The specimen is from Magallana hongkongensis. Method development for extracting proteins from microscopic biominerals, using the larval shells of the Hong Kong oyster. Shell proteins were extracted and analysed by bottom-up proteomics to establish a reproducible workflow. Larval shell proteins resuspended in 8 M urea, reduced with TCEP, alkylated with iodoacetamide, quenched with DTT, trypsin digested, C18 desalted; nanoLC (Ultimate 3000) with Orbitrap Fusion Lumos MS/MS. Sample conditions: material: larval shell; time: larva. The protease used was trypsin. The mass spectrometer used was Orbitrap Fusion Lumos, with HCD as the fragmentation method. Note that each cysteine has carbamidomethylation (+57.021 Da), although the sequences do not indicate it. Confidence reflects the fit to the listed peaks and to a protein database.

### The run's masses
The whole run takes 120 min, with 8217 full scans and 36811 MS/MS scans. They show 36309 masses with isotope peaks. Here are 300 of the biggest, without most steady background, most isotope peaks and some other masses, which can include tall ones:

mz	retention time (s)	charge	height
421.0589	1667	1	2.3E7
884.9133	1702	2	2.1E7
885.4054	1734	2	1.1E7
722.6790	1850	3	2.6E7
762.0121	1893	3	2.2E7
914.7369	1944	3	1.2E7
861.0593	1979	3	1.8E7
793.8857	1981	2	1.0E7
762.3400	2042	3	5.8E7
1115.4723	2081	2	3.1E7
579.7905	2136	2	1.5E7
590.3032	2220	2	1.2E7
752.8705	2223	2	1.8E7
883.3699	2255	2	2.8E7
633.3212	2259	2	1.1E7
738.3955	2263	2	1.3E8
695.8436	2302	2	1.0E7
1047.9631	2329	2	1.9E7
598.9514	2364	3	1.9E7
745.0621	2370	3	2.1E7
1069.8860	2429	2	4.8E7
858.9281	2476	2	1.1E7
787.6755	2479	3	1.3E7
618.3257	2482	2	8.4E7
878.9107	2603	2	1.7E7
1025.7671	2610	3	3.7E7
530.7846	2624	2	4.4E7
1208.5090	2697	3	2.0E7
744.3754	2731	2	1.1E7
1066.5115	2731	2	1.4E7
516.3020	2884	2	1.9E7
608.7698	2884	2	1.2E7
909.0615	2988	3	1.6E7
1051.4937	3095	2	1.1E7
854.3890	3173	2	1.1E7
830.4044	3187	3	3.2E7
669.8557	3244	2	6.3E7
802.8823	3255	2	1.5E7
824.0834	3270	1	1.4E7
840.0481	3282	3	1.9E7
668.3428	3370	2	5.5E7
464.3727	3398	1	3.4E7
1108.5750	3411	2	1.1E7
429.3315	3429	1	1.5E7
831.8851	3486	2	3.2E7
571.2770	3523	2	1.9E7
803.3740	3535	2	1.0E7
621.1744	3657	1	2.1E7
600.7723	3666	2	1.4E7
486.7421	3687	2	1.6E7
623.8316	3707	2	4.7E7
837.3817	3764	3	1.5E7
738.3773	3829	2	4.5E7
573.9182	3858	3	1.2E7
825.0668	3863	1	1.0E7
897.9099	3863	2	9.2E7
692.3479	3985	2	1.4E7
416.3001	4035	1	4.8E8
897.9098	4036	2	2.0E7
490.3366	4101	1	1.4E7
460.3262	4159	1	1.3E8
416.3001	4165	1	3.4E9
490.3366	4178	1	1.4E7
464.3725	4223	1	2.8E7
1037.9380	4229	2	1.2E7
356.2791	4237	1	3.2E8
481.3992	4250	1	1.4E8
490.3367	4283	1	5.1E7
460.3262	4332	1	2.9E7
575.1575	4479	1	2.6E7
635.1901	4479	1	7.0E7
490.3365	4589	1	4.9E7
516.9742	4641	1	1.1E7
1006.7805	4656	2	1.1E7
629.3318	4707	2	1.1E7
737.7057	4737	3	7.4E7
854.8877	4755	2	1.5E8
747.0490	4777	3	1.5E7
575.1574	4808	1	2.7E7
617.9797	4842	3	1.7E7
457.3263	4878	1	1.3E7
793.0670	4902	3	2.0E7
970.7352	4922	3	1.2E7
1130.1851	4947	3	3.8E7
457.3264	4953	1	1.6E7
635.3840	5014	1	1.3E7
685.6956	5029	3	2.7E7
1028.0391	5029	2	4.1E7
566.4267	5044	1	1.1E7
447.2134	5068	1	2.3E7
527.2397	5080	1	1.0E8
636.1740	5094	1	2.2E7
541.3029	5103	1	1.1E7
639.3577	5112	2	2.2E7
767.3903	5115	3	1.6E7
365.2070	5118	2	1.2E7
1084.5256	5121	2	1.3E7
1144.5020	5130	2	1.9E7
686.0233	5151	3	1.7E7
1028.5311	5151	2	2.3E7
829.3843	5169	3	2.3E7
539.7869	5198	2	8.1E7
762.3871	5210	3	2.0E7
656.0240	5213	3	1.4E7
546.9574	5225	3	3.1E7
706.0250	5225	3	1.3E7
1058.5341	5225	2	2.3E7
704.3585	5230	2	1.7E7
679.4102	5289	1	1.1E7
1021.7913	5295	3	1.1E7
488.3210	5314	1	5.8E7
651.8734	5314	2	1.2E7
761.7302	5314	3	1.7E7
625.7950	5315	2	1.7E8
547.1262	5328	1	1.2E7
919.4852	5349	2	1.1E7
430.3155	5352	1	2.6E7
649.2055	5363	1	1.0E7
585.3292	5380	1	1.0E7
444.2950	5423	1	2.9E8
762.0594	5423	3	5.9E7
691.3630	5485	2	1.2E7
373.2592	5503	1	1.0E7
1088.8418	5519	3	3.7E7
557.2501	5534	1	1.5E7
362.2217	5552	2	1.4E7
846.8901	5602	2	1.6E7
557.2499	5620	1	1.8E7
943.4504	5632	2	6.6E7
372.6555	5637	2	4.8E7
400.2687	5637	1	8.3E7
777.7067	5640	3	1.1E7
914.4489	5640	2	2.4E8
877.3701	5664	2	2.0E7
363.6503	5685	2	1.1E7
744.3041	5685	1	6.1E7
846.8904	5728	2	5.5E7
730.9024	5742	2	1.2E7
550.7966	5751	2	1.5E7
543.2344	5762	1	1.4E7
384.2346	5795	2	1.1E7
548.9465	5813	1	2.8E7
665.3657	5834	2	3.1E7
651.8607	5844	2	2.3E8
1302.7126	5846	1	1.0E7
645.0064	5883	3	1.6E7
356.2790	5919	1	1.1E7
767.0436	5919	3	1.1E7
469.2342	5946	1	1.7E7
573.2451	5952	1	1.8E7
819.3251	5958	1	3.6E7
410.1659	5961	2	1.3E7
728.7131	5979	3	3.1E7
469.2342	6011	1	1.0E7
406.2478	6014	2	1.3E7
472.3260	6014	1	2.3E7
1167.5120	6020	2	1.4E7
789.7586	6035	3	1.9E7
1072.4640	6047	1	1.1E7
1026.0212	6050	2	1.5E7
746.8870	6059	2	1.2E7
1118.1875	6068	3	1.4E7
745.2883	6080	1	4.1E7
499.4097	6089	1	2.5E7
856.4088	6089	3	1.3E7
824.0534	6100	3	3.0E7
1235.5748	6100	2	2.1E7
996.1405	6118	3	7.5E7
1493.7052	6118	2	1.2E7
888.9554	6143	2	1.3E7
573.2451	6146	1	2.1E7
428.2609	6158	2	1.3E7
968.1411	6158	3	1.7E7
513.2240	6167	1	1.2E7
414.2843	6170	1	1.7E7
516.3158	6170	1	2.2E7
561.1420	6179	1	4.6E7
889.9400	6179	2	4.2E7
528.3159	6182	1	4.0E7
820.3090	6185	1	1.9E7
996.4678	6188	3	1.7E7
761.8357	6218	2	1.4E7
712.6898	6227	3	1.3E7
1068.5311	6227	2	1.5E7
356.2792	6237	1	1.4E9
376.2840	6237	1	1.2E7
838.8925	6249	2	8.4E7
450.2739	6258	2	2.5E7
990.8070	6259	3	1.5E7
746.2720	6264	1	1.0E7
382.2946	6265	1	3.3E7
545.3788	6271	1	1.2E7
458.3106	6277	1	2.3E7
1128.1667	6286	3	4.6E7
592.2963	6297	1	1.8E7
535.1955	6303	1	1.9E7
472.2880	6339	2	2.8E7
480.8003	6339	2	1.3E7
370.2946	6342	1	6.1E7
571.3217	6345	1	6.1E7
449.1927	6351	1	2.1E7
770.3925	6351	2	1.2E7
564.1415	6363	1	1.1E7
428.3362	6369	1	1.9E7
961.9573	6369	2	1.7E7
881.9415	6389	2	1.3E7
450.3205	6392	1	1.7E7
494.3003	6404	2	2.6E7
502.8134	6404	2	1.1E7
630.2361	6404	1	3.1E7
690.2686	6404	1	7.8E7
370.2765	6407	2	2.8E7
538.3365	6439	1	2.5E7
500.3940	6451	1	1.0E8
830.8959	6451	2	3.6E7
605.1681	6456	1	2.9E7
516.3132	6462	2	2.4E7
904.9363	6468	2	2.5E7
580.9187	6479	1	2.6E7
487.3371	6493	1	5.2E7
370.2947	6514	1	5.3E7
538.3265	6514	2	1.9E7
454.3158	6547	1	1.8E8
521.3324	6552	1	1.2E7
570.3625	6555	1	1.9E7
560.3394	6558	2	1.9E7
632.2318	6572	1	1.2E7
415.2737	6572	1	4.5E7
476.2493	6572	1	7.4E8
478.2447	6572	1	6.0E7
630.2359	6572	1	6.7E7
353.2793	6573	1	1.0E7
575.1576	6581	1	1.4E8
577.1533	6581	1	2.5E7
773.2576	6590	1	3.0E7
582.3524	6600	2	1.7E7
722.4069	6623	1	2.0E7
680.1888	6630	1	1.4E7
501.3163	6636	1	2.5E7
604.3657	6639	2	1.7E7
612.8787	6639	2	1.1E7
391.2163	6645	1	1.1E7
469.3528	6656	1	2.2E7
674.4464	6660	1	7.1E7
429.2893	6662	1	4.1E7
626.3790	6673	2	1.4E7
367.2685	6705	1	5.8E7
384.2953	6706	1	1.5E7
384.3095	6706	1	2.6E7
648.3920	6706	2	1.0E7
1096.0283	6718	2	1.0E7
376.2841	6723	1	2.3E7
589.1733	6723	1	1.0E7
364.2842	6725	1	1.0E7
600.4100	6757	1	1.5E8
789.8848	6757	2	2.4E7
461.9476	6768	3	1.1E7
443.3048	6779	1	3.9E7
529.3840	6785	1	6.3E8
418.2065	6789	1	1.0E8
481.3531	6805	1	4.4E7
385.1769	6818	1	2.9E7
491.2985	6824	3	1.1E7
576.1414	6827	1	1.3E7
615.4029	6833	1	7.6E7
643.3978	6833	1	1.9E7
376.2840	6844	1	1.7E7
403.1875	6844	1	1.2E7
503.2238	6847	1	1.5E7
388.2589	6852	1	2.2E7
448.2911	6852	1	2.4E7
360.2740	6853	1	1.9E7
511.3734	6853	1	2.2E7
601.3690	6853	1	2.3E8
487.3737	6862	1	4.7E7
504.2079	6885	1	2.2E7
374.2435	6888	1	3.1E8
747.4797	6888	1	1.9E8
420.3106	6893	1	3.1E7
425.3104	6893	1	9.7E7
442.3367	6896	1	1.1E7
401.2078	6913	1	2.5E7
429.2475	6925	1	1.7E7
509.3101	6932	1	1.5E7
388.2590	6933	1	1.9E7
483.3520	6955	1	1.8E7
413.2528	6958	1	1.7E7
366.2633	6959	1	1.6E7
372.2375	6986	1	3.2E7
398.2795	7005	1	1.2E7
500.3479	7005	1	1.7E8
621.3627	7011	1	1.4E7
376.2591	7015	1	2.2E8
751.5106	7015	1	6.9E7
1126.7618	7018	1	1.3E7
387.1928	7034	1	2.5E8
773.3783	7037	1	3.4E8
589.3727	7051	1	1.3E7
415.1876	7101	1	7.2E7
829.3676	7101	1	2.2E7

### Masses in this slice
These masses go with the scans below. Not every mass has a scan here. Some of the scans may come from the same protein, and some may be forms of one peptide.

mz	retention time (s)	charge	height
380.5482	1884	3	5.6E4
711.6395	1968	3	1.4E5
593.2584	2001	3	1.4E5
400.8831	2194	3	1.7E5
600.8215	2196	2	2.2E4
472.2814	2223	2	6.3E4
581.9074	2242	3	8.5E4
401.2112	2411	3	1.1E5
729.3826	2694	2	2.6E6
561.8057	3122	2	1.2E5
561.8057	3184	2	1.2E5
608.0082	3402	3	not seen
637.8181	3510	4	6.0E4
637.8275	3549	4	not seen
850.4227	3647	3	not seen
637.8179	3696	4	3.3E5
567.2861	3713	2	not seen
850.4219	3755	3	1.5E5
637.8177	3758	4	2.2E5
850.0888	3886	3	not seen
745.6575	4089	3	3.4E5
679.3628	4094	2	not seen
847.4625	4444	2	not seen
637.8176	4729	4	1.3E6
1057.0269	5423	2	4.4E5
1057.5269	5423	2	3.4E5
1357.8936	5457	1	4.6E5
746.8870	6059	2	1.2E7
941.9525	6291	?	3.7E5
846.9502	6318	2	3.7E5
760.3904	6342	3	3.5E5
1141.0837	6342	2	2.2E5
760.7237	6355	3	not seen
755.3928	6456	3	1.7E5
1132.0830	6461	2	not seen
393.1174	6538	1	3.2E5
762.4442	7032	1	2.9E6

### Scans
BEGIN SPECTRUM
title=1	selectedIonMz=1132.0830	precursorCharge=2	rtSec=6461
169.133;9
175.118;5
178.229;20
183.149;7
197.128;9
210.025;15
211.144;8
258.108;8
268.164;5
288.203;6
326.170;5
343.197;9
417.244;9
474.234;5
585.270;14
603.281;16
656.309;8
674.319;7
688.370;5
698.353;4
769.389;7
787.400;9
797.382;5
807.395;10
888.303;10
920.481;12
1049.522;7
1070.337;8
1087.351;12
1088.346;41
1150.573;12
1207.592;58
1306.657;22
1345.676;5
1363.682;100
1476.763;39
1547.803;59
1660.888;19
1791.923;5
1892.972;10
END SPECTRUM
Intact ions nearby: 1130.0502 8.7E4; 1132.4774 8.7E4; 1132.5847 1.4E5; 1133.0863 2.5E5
Likeliest peptide: AEGITMIAIGVGTEIFQDELR - secure
Assigned peaks: {"1363.68": "y12", "1547.80": "y14", "1207.59": "y10", "1476.76": "y13", "1306.66": "y11", "1660.89": "y15", "603.28": "b6", "585.27": "b6-H2O", "920.48": "y7", "1150.57": "y9", "807.40": "y6", "1892.97": "y17", "417.24": "y3", "787.40": "b8", "258.11": "b3", "769.39": "b8-H2O", "1049.52": "y8", "288.20": "y2", "1791.92": "y16", "175.12": "y1", "1345.68": "y12-H2O", "698.35": "b7-H2O"}

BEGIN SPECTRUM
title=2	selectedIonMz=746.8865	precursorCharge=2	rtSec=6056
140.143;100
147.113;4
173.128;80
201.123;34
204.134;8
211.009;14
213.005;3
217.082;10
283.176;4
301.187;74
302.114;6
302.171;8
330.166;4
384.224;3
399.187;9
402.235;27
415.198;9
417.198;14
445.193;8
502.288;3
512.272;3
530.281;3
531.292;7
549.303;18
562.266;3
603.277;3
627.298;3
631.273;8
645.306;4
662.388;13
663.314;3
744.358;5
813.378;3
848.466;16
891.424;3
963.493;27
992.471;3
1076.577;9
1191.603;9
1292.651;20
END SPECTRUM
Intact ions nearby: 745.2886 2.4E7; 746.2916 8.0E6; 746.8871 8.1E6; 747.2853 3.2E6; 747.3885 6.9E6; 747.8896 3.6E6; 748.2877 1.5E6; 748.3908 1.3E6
Likeliest peptide: SITDIDWIFTPGK - secure
Assigned peaks: {"173.13": "a2", "301.19": "y3", "201.12": "b2", "402.24": "y4", "963.49": "y8", "1292.65": "y11", "549.30": "y5", "848.47": "y7", "417.20": "b4", "662.39": "y6", "217.08": "int. TD", "399.19": "b4-H2O", "1076.58": "y9", "415.20": "int. IDW", "1191.60": "y10", "302.17": "b3", "445.19": "int. TDID", "204.13": "y2", "531.29": "y5-H2O", "302.11": "int. DW", "645.31": "b6", "330.17": "int. ITD", "147.11": "y1", "283.18": "y3-H2O", "627.30": "b6-H2O", "384.22": "y4-H2O", "512.27": "b5-H2O", "502.29": "a5", "813.38": "b7-H2O", "530.28": "b5", "562.27": "int. DWIF"}

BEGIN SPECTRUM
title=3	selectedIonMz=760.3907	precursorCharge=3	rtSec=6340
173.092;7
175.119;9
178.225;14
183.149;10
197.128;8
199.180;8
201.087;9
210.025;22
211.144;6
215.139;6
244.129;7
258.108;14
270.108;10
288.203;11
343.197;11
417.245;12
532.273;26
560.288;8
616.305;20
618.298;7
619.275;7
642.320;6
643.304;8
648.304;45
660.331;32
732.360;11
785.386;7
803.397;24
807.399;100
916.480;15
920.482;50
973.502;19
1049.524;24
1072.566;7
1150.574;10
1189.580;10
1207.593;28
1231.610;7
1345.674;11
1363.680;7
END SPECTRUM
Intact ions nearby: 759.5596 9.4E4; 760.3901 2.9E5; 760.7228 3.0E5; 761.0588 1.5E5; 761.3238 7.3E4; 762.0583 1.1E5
Relative to scan 1, this peptide measures about 16.00 Da heavier. Shared peaks include scan 1's y2, y3, y6, y7, y8, y9, y10 and y12. Shifted by that mass: that scan's b6 to 619.28, b8 to 803.40.
Likeliest peptide: AEGITM[+15.9949]IAIGVGTEIFQDELR - secure
Assigned peaks: {"807.40": "y6", "920.48": "y7", "660.33": "y5", "1207.59": "y10", "532.27": "y4", "1049.52": "y8", "803.40": "b8", "973.50": "b10", "916.48": "b9", "258.11": "b3", "417.25": "y3", "732.36": "b7", "1345.67": "y12-H2O", "288.20": "y2", "1189.58": "y10-H2O", "1150.57": "y9", "175.12": "y1", "201.09": "b2", "197.13": "int. IT-H2O", "643.30": "y5-NH3", "173.09": "a2", "1363.68": "y12", "1072.57": "b11", "785.39": "b8-H2O", "619.28": "b6", "215.14": "int. IT", "642.32": "y5-H2O"}

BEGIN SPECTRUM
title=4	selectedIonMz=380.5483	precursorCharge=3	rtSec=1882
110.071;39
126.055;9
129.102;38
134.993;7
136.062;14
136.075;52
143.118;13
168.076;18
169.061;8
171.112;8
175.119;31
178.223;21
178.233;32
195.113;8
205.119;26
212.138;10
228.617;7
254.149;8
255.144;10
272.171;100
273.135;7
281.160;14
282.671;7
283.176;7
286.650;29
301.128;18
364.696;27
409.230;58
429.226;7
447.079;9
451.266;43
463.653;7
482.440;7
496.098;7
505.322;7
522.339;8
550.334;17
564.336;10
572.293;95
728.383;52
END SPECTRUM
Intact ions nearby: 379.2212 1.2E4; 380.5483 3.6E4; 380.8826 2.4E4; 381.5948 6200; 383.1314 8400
Likeliest peptide: QGLLGVYHPR - secure
Assigned peaks: {"272.17": "y2", "572.29": "y4", "409.23": "y3", "728.38": "y6", "136.08": "imm Y", "451.27": "b5-H2O", "110.07": "imm H", "175.12": "y1", "286.65": "y4^2", "364.70": "y6^2", "205.12": "y3^2", "168.08": "b2-H2O", "301.13": "int. YH", "550.33": "b6-H2O", "281.16": "b3-H2O", "143.12": "int. GL-CO", "255.14": "y2-NH3", "169.06": "b2-NH3", "171.11": "int. GL", "273.14": "int. YH-CO"}

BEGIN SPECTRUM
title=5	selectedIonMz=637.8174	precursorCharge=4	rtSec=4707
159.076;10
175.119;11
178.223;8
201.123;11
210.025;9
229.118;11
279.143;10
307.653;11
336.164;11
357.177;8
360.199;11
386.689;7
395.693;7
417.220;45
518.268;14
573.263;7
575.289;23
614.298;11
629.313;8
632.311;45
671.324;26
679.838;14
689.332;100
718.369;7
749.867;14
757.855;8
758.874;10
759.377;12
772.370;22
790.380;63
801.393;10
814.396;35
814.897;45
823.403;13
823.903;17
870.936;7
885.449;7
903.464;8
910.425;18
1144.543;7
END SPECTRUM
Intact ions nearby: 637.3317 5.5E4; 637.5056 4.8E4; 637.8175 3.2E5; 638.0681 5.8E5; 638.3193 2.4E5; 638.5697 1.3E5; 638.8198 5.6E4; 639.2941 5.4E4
Likeliest peptide: LDQQ[+0.9840]SSLHPHLTWTLTGGGTGGQR - probable; LDQ[+0.9840]QSSLHPHLTWTLTGGGTGGQR - outside chance
Assigned peaks for the first candidate: {"689.33": "y8", "790.38": "y9", "814.90": "b14-H2O^2 isotope", "632.31": "y7", "417.22": "y4", "814.40": "b14-H2O^2", "671.32": "y8-H2O", "575.29": "y6", "772.37": "y9-H2O", "910.43": "b8", "823.90": "b14^2 isotope", "518.27": "y5", "679.84": "b12^2", "823.40": "b14^2", "360.20": "y3", "201.12": "a2", "229.12": "b2", "614.30": "y7-H2O", "175.12": "y1", "307.65": "y7-H2O^2", "336.16": "y8-H2O^2", "159.08": "int. TG", "279.14": "y6-H2O^2", "629.31": "b11^2", "903.46": "y10", "357.18": "b3", "1144.54": "b10", "870.94": "b15-H2O^2", "885.45": "y10-H2O", "386.69": "y9-H2O^2", "395.69": "y9^2"}

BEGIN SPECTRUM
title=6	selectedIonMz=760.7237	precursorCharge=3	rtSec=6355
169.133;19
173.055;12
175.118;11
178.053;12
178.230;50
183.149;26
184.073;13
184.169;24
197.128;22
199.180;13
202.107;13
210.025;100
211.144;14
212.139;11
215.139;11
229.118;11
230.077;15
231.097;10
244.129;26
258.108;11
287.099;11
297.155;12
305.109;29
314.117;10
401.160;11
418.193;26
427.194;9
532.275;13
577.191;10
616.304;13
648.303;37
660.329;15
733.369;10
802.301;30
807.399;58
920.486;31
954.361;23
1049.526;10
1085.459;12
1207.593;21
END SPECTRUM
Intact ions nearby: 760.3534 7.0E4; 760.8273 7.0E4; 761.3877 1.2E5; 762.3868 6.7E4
Likeliest peptide: AEGITM[+15.9949]IAIGVGTEIFQDELR selected as M+1 - probable
Assigned peaks: {"807.40": "y6", "920.49": "y7", "1207.59": "y10", "660.33": "y5", "532.28": "y4", "175.12": "y1", "258.11": "b3", "1049.53": "y8"}

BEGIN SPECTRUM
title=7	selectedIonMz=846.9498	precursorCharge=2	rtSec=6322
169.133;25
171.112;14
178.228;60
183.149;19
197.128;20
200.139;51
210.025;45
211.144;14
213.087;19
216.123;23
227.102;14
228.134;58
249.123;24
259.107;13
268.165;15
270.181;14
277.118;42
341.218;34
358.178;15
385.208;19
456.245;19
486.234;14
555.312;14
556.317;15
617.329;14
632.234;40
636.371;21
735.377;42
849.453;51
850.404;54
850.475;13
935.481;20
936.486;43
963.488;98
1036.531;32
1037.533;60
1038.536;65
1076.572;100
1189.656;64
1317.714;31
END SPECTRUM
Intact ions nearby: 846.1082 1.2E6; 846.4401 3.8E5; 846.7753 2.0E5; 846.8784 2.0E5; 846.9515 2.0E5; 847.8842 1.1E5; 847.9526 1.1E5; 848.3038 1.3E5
Likeliest peptide: EFVQLLIDNFDIAR - secure
Assigned peaks: {"1076.57": "y9", "963.49": "y8", "1189.66": "y10", "850.40": "y7", "735.38": "y6", "277.12": "b2", "341.22": "int. VQL", "1317.71": "y11", "249.12": "a2", "456.25": "int. LIDN", "358.18": "b3-H2O", "486.23": "b4-H2O", "617.33": "b5", "259.11": "b2-H2O"}

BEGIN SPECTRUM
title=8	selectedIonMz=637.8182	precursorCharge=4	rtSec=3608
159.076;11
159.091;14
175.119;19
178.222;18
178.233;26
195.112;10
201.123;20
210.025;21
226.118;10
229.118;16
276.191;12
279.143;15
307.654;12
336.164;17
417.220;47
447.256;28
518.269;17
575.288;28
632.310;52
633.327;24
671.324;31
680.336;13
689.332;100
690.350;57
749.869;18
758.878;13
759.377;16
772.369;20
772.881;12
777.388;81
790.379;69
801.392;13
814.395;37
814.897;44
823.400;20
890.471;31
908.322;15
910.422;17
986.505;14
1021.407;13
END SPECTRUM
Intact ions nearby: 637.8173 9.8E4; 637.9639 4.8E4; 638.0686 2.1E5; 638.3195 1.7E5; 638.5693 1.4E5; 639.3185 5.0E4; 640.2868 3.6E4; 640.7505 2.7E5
Likeliest peptide: LDQQ[+0.9840]SSLHPHLTWTLTGGGTGGQR - uncertain; LDQ[+0.9840]QSSLHPHLTWTLTGGGTGGQR - uncertain
Assigned peaks for the first candidate: {"689.33": "y8", "790.38": "y9", "632.31": "y7", "417.22": "y4", "814.90": "b14-H2O^2 isotope", "814.40": "b14-H2O^2", "671.32": "y8-H2O", "575.29": "y6", "201.12": "a2", "823.40": "b14^2", "772.37": "y9-H2O", "175.12": "y1", "518.27": "y5", "910.42": "b8", "336.16": "y8-H2O^2", "229.12": "b2", "279.14": "y6-H2O^2", "159.09": "imm W", "986.51": "y11-H2O", "772.88": "b13^2", "307.65": "y7-H2O^2", "159.08": "int. TG"}

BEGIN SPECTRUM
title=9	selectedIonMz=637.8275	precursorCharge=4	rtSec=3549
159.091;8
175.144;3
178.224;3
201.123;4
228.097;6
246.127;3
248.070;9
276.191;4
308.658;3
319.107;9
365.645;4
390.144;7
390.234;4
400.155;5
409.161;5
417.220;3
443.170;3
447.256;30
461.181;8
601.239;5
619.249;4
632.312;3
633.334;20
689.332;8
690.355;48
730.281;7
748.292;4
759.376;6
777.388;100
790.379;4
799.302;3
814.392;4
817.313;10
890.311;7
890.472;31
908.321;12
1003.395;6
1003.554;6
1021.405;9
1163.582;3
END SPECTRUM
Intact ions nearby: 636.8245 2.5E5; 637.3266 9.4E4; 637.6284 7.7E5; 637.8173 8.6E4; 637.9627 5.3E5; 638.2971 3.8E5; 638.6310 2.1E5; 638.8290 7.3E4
Likeliest peptide: LDQQSSLHPHLTWTLTGGGTGGQR selected as M+1 - uncertain
Assigned peaks: {"159.09": "imm W", "689.33": "y8", "790.38": "y9", "201.12": "a2", "814.39": "b14-NH3^2", "632.31": "y7", "417.22": "y4"}

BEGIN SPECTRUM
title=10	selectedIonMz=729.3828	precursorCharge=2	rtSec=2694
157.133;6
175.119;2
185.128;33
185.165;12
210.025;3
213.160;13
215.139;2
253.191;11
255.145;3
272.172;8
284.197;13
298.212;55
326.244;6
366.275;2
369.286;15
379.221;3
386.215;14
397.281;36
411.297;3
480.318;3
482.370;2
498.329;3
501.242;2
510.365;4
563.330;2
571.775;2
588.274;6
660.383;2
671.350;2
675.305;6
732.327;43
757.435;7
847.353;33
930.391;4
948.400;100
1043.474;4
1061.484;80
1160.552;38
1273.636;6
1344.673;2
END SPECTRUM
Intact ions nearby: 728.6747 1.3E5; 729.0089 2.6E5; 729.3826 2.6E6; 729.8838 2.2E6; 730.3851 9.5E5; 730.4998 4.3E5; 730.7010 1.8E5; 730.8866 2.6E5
Likeliest peptide: IAIVITDGSSDNPR - secure
Assigned peaks: {"948.40": "y9", "1061.48": "y10", "298.21": "b3", "732.33": "y7", "1160.55": "y11", "397.28": "b4", "847.35": "y8", "185.13": "b2", "369.29": "a4", "386.22": "y3", "284.20": "int. AIV", "213.16": "int. IV", "185.17": "int. IV-CO", "272.17": "y2", "157.13": "a2", "675.31": "y6", "326.24": "int. IVI", "588.27": "y5", "1273.64": "y12", "1043.47": "y10-H2O", "930.39": "y9-H2O", "510.37": "b5", "255.15": "y2-NH3", "215.14": "int. IT", "501.24": "y4", "1344.67": "y13", "175.12": "y1", "571.78": "y11-H2O^2", "482.37": "a5"}

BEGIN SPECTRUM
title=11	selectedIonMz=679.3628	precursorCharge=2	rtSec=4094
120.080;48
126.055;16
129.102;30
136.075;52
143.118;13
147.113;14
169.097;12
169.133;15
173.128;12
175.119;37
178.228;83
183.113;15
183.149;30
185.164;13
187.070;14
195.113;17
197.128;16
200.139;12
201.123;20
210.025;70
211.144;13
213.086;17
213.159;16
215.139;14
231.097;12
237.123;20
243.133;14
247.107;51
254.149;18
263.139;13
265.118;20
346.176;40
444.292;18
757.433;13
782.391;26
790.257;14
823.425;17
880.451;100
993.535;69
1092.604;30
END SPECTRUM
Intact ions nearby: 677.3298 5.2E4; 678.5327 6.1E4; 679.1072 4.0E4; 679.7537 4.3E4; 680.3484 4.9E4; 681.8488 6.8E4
Likeliest peptide: YTVLGSYEGLVR selected as M+1 - secure
Assigned peaks: {"880.45": "y8", "993.54": "y9", "136.08": "imm Y", "247.11": "b2-H2O", "346.18": "b3-H2O", "175.12": "y1", "1092.60": "y10", "237.12": "a2", "201.12": "int. TV", "265.12": "b2", "444.29": "y4", "823.43": "y7", "213.16": "int. VL", "183.11": "int. TV-H2O", "187.07": "int. EG", "185.16": "int. VL-CO", "173.13": "int. TV-CO"}

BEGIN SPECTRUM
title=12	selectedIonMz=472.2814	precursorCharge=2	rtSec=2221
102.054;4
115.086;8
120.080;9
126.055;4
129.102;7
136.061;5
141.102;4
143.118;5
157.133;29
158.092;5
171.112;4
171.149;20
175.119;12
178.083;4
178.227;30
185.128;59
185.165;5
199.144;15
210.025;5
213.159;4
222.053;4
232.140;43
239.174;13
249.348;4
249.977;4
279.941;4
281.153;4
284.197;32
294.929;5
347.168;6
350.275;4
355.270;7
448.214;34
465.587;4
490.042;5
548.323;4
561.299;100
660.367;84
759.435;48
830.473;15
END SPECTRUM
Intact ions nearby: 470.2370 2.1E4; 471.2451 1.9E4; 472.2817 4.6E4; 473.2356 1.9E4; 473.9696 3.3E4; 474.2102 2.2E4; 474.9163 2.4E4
Likeliest peptide: LAVVITDGR - secure
Assigned peaks: {"561.30": "y5", "660.37": "y6", "185.13": "b2", "759.44": "y7", "232.14": "y2", "448.21": "y4", "284.20": "b3", "157.13": "a2", "171.15": "int. VV-CO", "830.47": "y8", "199.14": "int. VV", "175.12": "y1", "347.17": "y3", "143.12": "int. AV-CO", "158.09": "y1-NH3", "185.17": "int. VI-CO", "171.11": "int. AV", "281.15": "y5^2", "213.16": "int. VI"}

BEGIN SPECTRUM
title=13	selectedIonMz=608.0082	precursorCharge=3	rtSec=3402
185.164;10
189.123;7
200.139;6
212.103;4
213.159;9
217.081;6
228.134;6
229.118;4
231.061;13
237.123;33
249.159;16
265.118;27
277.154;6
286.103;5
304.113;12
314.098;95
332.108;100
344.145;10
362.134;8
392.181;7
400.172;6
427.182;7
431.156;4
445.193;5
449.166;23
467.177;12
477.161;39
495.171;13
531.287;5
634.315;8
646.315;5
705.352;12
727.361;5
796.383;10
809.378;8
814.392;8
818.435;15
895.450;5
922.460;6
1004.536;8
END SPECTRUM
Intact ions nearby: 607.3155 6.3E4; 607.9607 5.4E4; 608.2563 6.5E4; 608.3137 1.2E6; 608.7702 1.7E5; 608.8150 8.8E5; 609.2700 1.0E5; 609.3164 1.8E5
Likeliest peptide: VVADLQSLTYNIGATKK selected as M+1 - outside chance
Assigned peaks: nothing assigned

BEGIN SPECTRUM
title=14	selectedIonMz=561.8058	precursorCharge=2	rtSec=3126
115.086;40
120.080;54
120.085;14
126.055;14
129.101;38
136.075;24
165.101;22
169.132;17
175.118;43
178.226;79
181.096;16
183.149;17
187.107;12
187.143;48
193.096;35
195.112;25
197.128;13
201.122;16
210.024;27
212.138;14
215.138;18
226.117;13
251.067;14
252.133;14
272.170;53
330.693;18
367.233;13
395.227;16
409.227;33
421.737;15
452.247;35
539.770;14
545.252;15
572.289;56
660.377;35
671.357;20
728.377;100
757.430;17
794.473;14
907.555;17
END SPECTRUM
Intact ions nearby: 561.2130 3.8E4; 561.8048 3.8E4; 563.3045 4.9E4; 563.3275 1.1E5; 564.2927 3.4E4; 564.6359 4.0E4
Relative to scan 4, the neutral mass is about 17.03 Da lighter. The peaks in common include scan 4's y1, y2, y3, y4 and y6.
Likeliest peptide: [-17.0265]-QGLLGVYHPR - secure
Assigned peaks: {"728.38": "y6", "572.29": "y4", "272.17": "y2", "175.12": "y1", "452.25": "b5", "409.23": "y3", "136.08": "imm Y", "671.36": "y5", "395.23": "b4", "367.23": "a4"}

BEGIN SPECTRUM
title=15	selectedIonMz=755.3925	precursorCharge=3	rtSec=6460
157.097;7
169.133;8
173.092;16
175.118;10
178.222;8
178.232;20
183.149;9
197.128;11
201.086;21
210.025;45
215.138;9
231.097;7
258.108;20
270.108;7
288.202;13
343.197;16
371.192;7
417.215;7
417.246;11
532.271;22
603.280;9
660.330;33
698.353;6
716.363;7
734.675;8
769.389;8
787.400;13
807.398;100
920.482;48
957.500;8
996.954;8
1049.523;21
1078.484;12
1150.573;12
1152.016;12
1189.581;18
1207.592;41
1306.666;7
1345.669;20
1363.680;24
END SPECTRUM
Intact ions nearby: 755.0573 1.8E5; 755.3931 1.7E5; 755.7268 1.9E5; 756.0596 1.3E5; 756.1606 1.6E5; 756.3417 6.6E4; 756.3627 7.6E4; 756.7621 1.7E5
Likeliest peptide: AEGITMIAIGVGTEIFQDELR selected as M+1 - secure
Assigned peaks: {"807.40": "y6", "920.48": "y7", "1207.59": "y10", "660.33": "y5", "1363.68": "y12", "532.27": "y4", "201.09": "b2", "1049.52": "y8", "258.11": "b3", "1345.67": "y12-H2O", "1189.58": "y10-H2O", "173.09": "a2", "343.20": "a4", "787.40": "b8", "288.20": "y2", "1150.57": "y9", "417.25": "y3", "197.13": "int. IT-H2O", "175.12": "y1", "603.28": "b6", "215.14": "int. IT", "769.39": "b8-H2O", "957.50": "b10", "1306.67": "y11", "371.19": "b4", "716.36": "b7", "157.10": "int. GV", "231.10": "int. TE", "417.22": "int. TMIA", "698.35": "b7-H2O"}

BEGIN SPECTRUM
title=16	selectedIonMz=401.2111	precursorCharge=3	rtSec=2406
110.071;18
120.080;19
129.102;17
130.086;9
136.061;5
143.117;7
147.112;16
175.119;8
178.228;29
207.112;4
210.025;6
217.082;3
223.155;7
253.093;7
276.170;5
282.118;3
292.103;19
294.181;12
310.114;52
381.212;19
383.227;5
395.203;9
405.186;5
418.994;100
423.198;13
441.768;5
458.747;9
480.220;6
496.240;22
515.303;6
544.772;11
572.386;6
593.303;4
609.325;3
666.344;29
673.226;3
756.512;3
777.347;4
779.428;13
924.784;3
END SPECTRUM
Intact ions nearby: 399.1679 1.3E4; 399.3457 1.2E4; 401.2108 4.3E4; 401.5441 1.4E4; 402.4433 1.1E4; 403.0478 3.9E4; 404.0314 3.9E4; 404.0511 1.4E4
Likeliest peptide: IGDHIGLN[+0.9840]SFK - secure
Assigned peaks: {"310.11": "int. GDH", "666.34": "y6", "496.24": "y4", "120.08": "imm F", "381.21": "y3", "110.07": "imm H", "129.10": "y1-H2O", "147.11": "y1", "423.20": "b4", "779.43": "y7", "294.18": "y2", "544.77": "y10^2", "130.09": "y1-NH3", "395.20": "parent-H2O^3", "458.75": "y8^2", "143.12": "a2", "253.09": "int. DH", "276.17": "y2-H2O", "405.19": "b4-H2O", "593.30": "b6", "609.33": "y5"}

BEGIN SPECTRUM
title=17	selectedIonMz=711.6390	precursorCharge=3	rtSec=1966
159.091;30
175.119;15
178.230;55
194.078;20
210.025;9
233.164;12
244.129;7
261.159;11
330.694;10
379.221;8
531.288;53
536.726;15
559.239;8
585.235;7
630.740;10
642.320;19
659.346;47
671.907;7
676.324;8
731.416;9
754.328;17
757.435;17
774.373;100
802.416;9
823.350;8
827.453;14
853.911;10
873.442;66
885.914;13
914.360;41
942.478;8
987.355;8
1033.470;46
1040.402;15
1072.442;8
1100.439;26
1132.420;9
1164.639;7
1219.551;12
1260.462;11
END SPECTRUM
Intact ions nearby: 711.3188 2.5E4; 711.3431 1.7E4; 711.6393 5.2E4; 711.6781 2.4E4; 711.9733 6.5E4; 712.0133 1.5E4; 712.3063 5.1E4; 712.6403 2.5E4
Likeliest peptide: IQCHGSACWCVDQGGIER - probable
Assigned peaks: {"774.37": "y7", "873.44": "y8", "531.29": "y5", "659.35": "y6", "1033.47": "y9", "914.36": "b8", "159.09": "imm W", "1100.44": "b9", "642.32": "y6-NH3", "754.33": "b7", "175.12": "y1", "1219.55": "y10", "1260.46": "b10", "630.74": "b10^2", "1072.44": "a9"}

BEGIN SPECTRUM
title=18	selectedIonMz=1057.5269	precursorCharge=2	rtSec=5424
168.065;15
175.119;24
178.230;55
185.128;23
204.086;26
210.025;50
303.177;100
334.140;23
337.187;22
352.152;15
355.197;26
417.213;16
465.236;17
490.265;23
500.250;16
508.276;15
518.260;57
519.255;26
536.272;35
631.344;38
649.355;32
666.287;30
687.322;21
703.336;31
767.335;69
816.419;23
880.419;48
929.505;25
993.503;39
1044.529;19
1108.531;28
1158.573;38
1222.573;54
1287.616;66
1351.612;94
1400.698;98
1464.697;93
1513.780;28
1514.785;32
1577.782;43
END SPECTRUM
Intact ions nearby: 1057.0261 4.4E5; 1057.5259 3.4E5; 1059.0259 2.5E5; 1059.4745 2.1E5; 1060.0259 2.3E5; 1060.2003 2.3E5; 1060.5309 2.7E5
Likeliest peptide: ALTSYIIENDLLTM[+15.9949]TDQR selected as M+1 - secure
Assigned peaks: {"303.18": "y2", "1400.70": "y12-CH4SO", "1351.61": "y11", "1464.70": "y12", "767.34": "y6", "1287.62": "y11-CH4SO", "518.26": "b5-H2O", "1222.57": "y10", "880.42": "y7", "1577.78": "y13", "993.50": "y8", "1158.57": "y10-CH4SO", "631.34": "b6-H2O", "536.27": "b5", "1514.79": "y13-CH4SO isotope", "649.36": "b6", "703.34": "y6-CH4SO", "666.29": "y5", "1513.78": "y13-CH4SO", "1108.53": "y9", "355.20": "b4-H2O", "519.26": "y4", "929.51": "y8-CH4SO", "175.12": "y1", "334.14": "int. TSY-H2O", "185.13": "b2", "816.42": "y7-CH4SO", "1044.53": "y9-CH4SO", "465.24": "int. LTSY", "352.15": "int. TSY", "508.28": "a5"}

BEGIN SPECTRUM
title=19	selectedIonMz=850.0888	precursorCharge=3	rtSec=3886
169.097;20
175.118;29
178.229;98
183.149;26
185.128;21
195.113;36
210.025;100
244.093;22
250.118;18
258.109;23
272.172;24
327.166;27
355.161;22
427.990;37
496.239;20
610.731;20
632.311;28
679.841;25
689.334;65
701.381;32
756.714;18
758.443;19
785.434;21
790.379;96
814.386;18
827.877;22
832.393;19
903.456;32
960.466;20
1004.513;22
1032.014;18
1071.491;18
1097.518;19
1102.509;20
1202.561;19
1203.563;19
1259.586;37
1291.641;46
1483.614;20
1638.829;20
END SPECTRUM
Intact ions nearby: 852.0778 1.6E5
Same neutral mass as scan 5, at another charge, but 14 min earlier. Shared peaks include scan 5's b12^2, y1, y7, y8, y9 and y10.
Likeliest peptide: LDQQ[+0.9840]SSLHPHLTWTLTGGGTGGQR - uncertain; LDQ[+0.9840]QSSLHPHLTWTLTGGGTGGQR - outside chance
Assigned peaks for the first candidate: {"790.38": "y9", "689.33": "y8", "1291.64": "y13", "903.46": "y10", "175.12": "y1", "632.31": "y7", "679.84": "b12^2", "1004.51": "y11", "1638.83": "y16", "1032.01": "y20^2", "814.39": "b14-H2O^2"}

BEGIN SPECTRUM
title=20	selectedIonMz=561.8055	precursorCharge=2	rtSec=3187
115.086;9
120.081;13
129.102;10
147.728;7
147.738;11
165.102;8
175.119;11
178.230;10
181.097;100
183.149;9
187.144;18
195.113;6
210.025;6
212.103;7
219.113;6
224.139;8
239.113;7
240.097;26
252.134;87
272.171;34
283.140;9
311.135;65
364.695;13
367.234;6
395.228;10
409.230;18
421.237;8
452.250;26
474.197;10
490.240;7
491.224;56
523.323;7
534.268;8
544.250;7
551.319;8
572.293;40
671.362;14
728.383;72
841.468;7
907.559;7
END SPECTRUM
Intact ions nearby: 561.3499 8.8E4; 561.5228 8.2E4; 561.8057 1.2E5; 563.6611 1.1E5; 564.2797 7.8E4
The same precursor as scan 14. Shared peaks include that scan's b4, b5, y1, y2, y3, y4, y5 and y6.
Likeliest peptide: [-17.0265]-QGLLGVYHPR - secure
Assigned peaks: {"728.38": "y6", "572.29": "y4", "272.17": "y2", "452.25": "b5", "409.23": "y3", "671.36": "y5", "364.70": "y6^2", "175.12": "y1", "395.23": "b4", "421.24": "y7^2", "551.32": "b6", "841.47": "y7", "523.32": "a6", "367.23": "a4"}

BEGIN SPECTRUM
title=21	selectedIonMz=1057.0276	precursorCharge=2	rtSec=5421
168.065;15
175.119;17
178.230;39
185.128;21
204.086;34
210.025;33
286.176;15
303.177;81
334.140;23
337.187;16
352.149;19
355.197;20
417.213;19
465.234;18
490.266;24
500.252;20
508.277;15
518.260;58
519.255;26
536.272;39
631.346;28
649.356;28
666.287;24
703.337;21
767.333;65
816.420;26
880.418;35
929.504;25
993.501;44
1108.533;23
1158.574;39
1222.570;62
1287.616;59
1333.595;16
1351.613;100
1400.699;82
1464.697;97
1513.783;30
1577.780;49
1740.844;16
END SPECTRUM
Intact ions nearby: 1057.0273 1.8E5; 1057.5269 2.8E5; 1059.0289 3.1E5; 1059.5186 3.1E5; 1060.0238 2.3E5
Likeliest peptide: ALTSYIIENDLLTM[+15.9949]TDQR - secure
Assigned peaks: {"1351.61": "y11", "1464.70": "y12", "1400.70": "y12-CH4SO", "303.18": "y2", "767.33": "y6", "1222.57": "y10", "1287.62": "y11-CH4SO", "518.26": "b5-H2O", "1577.78": "y13", "993.50": "y8", "1158.57": "y10-CH4SO", "536.27": "b5", "880.42": "y7", "1513.78": "y13-CH4SO", "631.35": "b6-H2O", "649.36": "b6", "519.26": "y4", "816.42": "y7-CH4SO", "929.50": "y8-CH4SO", "666.29": "y5", "1108.53": "y9", "334.14": "int. TSY-H2O", "185.13": "b2", "703.34": "y6-CH4SO", "355.20": "b4-H2O", "352.15": "int. TSY", "465.23": "int. LTSY", "175.12": "y1", "1740.84": "y14", "1333.60": "y11-H2O", "286.18": "b3", "508.28": "a5"}

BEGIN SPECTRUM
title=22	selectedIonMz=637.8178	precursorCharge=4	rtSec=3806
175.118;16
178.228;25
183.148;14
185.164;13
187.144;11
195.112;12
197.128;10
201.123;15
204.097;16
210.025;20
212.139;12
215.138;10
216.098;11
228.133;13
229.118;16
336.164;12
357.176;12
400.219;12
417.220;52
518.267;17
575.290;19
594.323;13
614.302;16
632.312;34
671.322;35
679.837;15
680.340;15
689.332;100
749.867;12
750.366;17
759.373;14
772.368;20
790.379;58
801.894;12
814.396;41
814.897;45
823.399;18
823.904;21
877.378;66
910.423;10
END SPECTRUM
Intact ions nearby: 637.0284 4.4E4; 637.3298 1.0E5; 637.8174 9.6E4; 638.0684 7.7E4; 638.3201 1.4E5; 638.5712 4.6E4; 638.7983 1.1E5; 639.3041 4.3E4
The same precursor as scan 5, but 15 min earlier. The peaks in common include scan 5's b14^2, y1, y4, y5, y6, y7, y8 and y9.
Likeliest peptide: LDQQ[+0.9840]SSLHPHLTWTLTGGGTGGQR - probable; LDQ[+0.9840]QSSLHPHLTWTLTGGGTGGQR - outside chance
Assigned peaks for the first candidate: {"689.33": "y8", "790.38": "y9", "417.22": "y4", "814.90": "b14-H2O^2 isotope", "814.40": "b14-H2O^2", "671.32": "y8-H2O", "632.31": "y7", "823.90": "b14^2 isotope", "772.37": "y9-H2O", "575.29": "y6", "823.40": "b14^2", "518.27": "y5", "229.12": "b2", "175.12": "y1", "614.30": "y7-H2O", "680.34": "b12^2 isotope", "201.12": "a2", "679.84": "b12^2", "357.18": "b3", "336.16": "y8-H2O^2", "216.10": "int. TGG", "187.14": "int. LT-CO", "215.14": "int. LT", "910.42": "b8", "197.13": "int. LT-H2O"}

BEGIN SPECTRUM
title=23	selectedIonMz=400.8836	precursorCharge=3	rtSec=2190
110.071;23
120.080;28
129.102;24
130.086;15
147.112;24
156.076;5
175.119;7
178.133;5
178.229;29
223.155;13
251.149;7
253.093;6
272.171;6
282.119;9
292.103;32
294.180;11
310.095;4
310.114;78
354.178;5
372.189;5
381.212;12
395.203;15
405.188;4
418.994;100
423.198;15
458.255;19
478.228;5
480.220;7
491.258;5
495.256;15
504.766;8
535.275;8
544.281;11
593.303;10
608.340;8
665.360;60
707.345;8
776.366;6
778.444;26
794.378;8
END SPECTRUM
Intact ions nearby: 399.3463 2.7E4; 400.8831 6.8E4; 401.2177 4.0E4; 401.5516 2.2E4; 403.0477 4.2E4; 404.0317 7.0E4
Against scan 16, the neutral mass is about 0.98 Da lighter. Shared peaks include that scan's b4, b6, y1, y2 and y3. Shifted by that mass, divided by the ion's charge: that scan's y4 to 495.26, y5 to 608.34, y6 to 665.36, y7 to 778.44, y8^2 to 458.26.
Likeliest peptide: IGDHIGLNSFK - secure
Assigned peaks: {"310.11": "int. GDH", "665.36": "y6", "120.08": "imm F", "778.44": "y7", "147.11": "y1", "129.10": "y1-H2O", "110.07": "imm H", "458.26": "y8^2", "423.20": "b4", "395.20": "parent-NH3^3", "130.09": "y1-NH3", "495.26": "y4", "223.16": "int. HI-CO", "381.21": "y3", "294.18": "y2", "544.28": "y10^2", "593.30": "b6", "535.28": "y10-H2O^2", "608.34": "y5", "251.15": "int. HI", "253.09": "int. DH", "372.19": "int. GLNS", "478.23": "y4-NH3", "405.19": "b4-H2O"}

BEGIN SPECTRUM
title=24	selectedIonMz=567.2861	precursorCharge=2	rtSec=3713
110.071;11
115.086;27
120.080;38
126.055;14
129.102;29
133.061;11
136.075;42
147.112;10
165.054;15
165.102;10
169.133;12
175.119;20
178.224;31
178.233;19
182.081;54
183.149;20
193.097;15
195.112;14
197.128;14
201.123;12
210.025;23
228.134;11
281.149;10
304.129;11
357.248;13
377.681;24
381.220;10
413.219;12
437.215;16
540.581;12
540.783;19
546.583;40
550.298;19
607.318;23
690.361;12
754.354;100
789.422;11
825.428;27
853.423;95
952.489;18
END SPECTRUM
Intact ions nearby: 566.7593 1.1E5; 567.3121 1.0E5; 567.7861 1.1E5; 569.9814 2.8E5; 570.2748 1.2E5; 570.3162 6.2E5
Likeliest peptide: DAIHLGM[+15.9949]VVY - secure
Assigned peaks: {"754.35": "b7", "853.42": "b8", "182.08": "y1", "136.08": "imm Y", "825.43": "a8", "377.68": "b7^2", "607.32": "b6", "550.30": "b5", "952.49": "b9", "437.22": "b4", "690.36": "b7-CH4SO", "789.42": "b8-CH4SO", "110.07": "imm H", "281.15": "y2"}

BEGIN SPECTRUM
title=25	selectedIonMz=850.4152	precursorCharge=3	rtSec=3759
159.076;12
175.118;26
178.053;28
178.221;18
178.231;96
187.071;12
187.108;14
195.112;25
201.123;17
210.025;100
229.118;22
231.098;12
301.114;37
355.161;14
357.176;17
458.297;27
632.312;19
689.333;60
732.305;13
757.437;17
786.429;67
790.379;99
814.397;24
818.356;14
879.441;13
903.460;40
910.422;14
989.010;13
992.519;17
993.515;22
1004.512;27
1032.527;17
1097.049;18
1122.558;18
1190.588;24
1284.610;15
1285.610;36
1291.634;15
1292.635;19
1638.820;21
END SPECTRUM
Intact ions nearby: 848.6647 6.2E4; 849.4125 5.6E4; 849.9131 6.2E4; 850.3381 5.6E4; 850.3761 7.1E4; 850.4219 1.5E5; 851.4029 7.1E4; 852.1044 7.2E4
Likeliest peptide: unknown

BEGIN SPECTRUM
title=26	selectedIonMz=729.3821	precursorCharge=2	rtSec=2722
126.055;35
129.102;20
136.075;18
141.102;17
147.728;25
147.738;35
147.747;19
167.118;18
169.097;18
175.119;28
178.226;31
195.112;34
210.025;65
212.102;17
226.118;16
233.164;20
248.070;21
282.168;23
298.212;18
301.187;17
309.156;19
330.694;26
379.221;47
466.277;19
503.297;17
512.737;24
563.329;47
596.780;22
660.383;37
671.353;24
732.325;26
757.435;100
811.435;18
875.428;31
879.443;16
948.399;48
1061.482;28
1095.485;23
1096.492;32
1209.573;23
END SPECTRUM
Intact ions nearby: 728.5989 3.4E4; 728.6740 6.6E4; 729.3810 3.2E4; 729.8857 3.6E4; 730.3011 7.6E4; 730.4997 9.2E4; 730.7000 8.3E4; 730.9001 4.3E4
The same precursor as scan 10 and at about the same time. Recurring here: scan 10's b3, y1, y7, y9 and y10.
Likeliest peptide: IAIVITDGSSDNPR - probable
Assigned peaks: {"948.40": "y9", "175.12": "y1", "1061.48": "y10", "732.33": "y7", "298.21": "b3", "167.12": "b2-H2O"}

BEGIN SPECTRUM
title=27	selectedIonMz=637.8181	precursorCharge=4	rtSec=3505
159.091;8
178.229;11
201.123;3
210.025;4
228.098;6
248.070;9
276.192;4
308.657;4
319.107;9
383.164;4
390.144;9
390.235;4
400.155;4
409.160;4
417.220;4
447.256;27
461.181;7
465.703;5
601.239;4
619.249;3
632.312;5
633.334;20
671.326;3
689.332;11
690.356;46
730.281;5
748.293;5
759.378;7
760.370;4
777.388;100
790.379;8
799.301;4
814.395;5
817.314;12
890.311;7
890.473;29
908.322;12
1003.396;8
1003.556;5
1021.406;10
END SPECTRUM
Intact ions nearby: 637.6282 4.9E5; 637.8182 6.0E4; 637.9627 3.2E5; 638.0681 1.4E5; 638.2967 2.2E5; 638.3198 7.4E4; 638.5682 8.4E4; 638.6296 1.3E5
Likeliest peptide: LDQQ[+0.9840]SSLHPHLTWTLTGGGTGGQR - outside chance; LDQ[+0.9840]QSSLHPHLTWTLTGGGTGGQR - outside chance
Assigned peaks for the first candidate: {"689.33": "y8", "159.09": "imm W", "790.38": "y9", "814.40": "b14-H2O^2", "632.31": "y7", "417.22": "y4", "201.12": "a2", "671.33": "y8-H2O"}

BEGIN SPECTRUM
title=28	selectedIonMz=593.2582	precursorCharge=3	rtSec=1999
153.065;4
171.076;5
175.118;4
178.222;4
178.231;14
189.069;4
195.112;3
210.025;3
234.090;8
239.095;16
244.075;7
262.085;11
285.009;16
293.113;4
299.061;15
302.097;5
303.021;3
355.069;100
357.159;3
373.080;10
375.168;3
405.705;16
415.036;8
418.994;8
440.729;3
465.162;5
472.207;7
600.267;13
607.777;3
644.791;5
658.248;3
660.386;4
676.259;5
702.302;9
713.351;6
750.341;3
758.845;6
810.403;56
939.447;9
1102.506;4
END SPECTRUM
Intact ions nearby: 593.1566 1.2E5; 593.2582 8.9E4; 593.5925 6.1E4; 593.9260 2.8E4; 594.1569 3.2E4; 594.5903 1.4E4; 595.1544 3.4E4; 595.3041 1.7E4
Likeliest peptide: CTLN[+0.9840]GEYEPLQCHR - secure
Assigned peaks: {"810.40": "y6", "405.71": "y6^2", "600.27": "y4", "262.09": "b2", "702.30": "y11^2", "939.45": "y7", "234.09": "a2", "472.21": "y3", "244.08": "b2-H2O", "713.35": "y5", "758.85": "y12^2", "302.10": "int. N[+0.9840]GE", "644.79": "y10^2", "676.26": "b6", "465.16": "int. N[+0.9840]GEY", "1102.51": "y8", "175.12": "y1", "293.11": "int. EY", "357.16": "b3-H2O", "375.17": "b3", "658.25": "b6-H2O"}

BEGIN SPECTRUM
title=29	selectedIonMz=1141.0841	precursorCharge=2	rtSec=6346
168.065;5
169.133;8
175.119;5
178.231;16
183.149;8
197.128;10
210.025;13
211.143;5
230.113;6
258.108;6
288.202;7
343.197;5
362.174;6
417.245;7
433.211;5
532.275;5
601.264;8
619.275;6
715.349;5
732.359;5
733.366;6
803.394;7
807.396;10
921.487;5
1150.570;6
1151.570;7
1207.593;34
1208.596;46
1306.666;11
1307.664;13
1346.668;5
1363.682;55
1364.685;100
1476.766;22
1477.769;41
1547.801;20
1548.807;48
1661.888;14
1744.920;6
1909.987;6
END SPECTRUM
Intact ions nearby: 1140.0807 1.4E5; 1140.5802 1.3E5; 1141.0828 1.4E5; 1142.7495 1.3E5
Likeliest peptide: AEGITM[+15.9949]IAIGVGTEIFQDELR selected as M+2 - secure
Assigned peaks: {"1364.69": "y12 isotope", "1363.68": "y12", "1548.81": "y14 isotope", "1208.60": "y10 isotope", "1477.77": "y13 isotope", "1207.59": "y10", "1476.77": "y13", "1547.80": "y14", "1307.66": "y11 isotope", "1306.67": "y11", "807.40": "y6", "601.26": "b6-H2O", "288.20": "y2", "417.25": "y3", "803.39": "b8", "1151.57": "y9 isotope", "258.11": "b3", "619.28": "b6", "362.17": "int. ITM[+15.9949]", "1150.57": "y9", "733.37": "b7 isotope", "230.11": "a3", "175.12": "y1", "433.21": "int. TM[+15.9949]IA", "732.36": "b7", "532.28": "y4"}

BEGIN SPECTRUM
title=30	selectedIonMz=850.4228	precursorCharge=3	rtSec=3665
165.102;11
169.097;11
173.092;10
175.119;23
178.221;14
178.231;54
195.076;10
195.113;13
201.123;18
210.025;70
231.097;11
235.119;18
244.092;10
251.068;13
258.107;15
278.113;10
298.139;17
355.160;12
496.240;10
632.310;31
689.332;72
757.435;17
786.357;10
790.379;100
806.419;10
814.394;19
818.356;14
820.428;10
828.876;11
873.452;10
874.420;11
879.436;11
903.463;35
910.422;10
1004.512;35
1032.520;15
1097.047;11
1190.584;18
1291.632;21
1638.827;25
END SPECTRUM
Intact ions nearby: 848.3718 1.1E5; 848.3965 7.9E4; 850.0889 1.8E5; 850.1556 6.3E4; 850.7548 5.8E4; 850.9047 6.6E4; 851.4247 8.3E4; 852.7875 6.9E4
Likeliest peptide: LDQQ[+0.9840]SSLHPHLTWTLTGGGTGGQR selected as M+1 - uncertain; LDQ[+0.9840]QSSLHPHLTWTLTGGGTGGQR selected as M+1 - uncertain
Assigned peaks for the first candidate: {"790.38": "y9", "689.33": "y8", "903.46": "y10", "1004.51": "y11", "632.31": "y7", "1638.83": "y16", "175.12": "y1", "1291.63": "y13", "814.39": "b14-H2O^2", "235.12": "int. HP", "201.12": "a2", "1190.58": "y12", "258.11": "int. QQ[+0.9840]", "879.44": "y17-H2O^2", "910.42": "b8", "244.09": "int. DQ"}

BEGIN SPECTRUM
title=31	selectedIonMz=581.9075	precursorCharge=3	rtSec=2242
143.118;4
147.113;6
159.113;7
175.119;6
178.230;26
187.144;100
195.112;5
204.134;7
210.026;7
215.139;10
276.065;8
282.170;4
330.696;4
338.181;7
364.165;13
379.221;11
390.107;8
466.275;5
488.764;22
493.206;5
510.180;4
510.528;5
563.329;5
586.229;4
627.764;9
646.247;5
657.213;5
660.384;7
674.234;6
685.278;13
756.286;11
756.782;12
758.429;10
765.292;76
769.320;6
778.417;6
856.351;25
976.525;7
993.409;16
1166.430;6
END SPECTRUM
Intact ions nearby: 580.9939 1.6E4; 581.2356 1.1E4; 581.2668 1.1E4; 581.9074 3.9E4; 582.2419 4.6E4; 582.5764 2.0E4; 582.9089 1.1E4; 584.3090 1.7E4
Likeliest peptide: TICDNFHSFEECGK - secure
Assigned peaks: {"187.14": "a2", "765.29": "y12^2", "856.35": "y7", "993.41": "y8", "364.17": "y3", "685.28": "y11^2", "756.78": "y12-NH3^2", "756.29": "y12-H2O^2", "215.14": "b2", "627.76": "y10^2", "276.07": "int. CD", "390.11": "int. CDN", "204.13": "y2", "147.11": "y1", "769.32": "y6", "510.53": "y12^3", "493.21": "y4", "586.23": "b5-H2O"}

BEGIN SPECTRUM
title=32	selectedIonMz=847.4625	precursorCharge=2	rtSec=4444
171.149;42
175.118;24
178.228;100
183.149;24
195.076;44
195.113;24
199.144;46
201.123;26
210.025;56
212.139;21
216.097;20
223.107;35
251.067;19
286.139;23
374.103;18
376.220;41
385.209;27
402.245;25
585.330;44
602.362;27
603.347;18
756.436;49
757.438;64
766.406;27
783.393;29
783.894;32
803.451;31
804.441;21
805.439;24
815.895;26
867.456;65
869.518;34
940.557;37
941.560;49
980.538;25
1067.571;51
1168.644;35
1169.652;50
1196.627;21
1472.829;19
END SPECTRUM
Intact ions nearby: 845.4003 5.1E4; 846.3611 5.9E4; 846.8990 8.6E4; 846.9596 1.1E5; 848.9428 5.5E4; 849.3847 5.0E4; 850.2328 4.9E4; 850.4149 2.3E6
Likeliest peptide: VVADLQSLTYNIGATK selected as M+1 - secure
Assigned peaks: {"867.46": "y8", "1067.57": "y10", "199.14": "b2", "585.33": "y6-H2O", "171.15": "a2", "376.22": "y4", "385.21": "b4", "766.41": "y7", "980.54": "y9", "286.14": "int. VAD", "603.35": "y6"}

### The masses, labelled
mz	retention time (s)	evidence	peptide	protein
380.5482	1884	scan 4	QGLLGVYHPR	Syndecan (A0A8W8N9U6)
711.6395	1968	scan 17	IQCHGSACWCVDQGGIER	Syndecan (A0A8W8N9U6)
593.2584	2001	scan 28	CTLN[+0.9840]GEYEPLQCHR	Syndecan (A0A8W8N9U6)
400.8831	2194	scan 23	IGDHIGLNSFK	Uncharacterized protein (A0A8W8LAI1)
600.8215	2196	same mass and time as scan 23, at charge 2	IGDHIGLNSFK	Uncharacterized protein (A0A8W8LAI1)
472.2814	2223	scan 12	LAVVITDGR	Uncharacterized protein (A0A8W8LAI1)
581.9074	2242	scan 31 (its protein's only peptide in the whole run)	TICDNFHSFEECGK	Uncharacterized protein (A0A8W8K8E5) (rests on one peptide)
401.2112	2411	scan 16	IGDHIGLN[+0.9840]SFK	Uncharacterized protein (A0A8W8LAI1)
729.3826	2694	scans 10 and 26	IAIVITDGSSDNPR	Uncharacterized protein (A0A8W8LAI1)
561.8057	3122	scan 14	[-17.0265]-QGLLGVYHPR	Syndecan (A0A8W8N9U6)
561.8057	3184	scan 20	[-17.0265]-QGLLGVYHPR	Syndecan (A0A8W8N9U6)
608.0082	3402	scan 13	VVADLQSLTYNIGATKK selected as M+1 (only a guess)	Uncharacterized protein (K1PNH1), if the peptide is right
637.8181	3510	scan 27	LDQQ[+0.9840]SSLHPHLTWTLTGGGTGGQR (only a guess)	a variant or close relative of Uncharacterized protein (A0A8W8LAI1), if the peptide is right
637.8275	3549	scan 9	LDQQSSLHPHLTWTLTGGGTGGQR selected as M+1 (uncertain)	a variant or close relative of Uncharacterized protein (A0A8W8LAI1), if the peptide is right
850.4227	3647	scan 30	LDQQ[+0.9840]SSLHPHLTWTLTGGGTGGQR selected as M+1 (uncertain)	a variant or close relative of Uncharacterized protein (A0A8W8LAI1)
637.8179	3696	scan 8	LDQQ[+0.9840]SSLHPHLTWTLTGGGTGGQR (site uncertain)	a variant or close relative of Uncharacterized protein (A0A8W8LAI1)
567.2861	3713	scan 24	DAIHLGM[+15.9949]VVY	Uncharacterized protein (A0A8W8LAI1)
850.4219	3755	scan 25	not assigned	-
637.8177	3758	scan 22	LDQQ[+0.9840]SSLHPHLTWTLTGGGTGGQR (site uncertain)	a variant or close relative of Uncharacterized protein (A0A8W8LAI1)
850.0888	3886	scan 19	LDQQ[+0.9840]SSLHPHLTWTLTGGGTGGQR (uncertain)	a variant or close relative of Uncharacterized protein (A0A8W8LAI1)
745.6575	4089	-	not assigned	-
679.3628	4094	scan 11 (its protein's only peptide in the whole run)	YTVLGSYEGLVR selected as M+1	SET domain-containing protein (A0A8W8NJB2) (rests on one peptide)
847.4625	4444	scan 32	VVADLQSLTYNIGATK selected as M+1	Uncharacterized protein (K1PNH1)
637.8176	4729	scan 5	LDQQ[+0.9840]SSLHPHLTWTLTGGGTGGQR (site uncertain)	a variant or close relative of Uncharacterized protein (A0A8W8LAI1)
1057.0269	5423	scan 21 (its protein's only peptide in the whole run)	ALTSYIIENDLLTM[+15.9949]TDQR	SET domain-containing protein (A0A8W8NJB2) (rests on one peptide)
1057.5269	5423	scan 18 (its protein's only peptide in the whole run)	ALTSYIIENDLLTM[+15.9949]TDQR selected as M+1	SET domain-containing protein (A0A8W8NJB2) (rests on one peptide)
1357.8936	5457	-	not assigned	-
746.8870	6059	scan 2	SITDIDWIFTPGK	a variant or close relative of Uncharacterized protein (A0A8W8LAI1)
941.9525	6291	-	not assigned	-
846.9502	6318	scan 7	EFVQLLIDNFDIAR	Uncharacterized protein (A0A8W8LAI1)
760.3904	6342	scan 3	AEGITM[+15.9949]IAIGVGTEIFQDELR	Uncharacterized protein (A0A8W8LAI1)
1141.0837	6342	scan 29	AEGITM[+15.9949]IAIGVGTEIFQDELR selected as M+2	Uncharacterized protein (A0A8W8LAI1)
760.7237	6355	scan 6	AEGITM[+15.9949]IAIGVGTEIFQDELR selected as M+1	Uncharacterized protein (A0A8W8LAI1)
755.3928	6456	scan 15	AEGITMIAIGVGTEIFQDELR selected as M+1	Uncharacterized protein (A0A8W8LAI1)
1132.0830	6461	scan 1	AEGITMIAIGVGTEIFQDELR	Uncharacterized protein (A0A8W8LAI1)
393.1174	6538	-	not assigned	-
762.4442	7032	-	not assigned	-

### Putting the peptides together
- Scans 1, 2, 3, 5, 6, 7, 8, 10, 12, 15, 16, 19, 22, 23, 24, 26, 29 and 30: 8 peptides of Uncharacterized protein (A0A8W8LAI1, Magallana gigas) or of its close relatives. Scans 9 and 27 may belong here too.
- Scans 4, 14, 17, 20 and 28: 3 peptides of Syndecan (A0A8W8N9U6, Magallana gigas). These scans cover residues 101-114, 162-171 and 181-198 of its 379 residues.
- Scans 11, 18 and 21: 2 peptides of SET domain-containing protein (A0A8W8NJB2, Magallana gigas). These scans cover residues 142-159 and 242-253 of its 441 residues.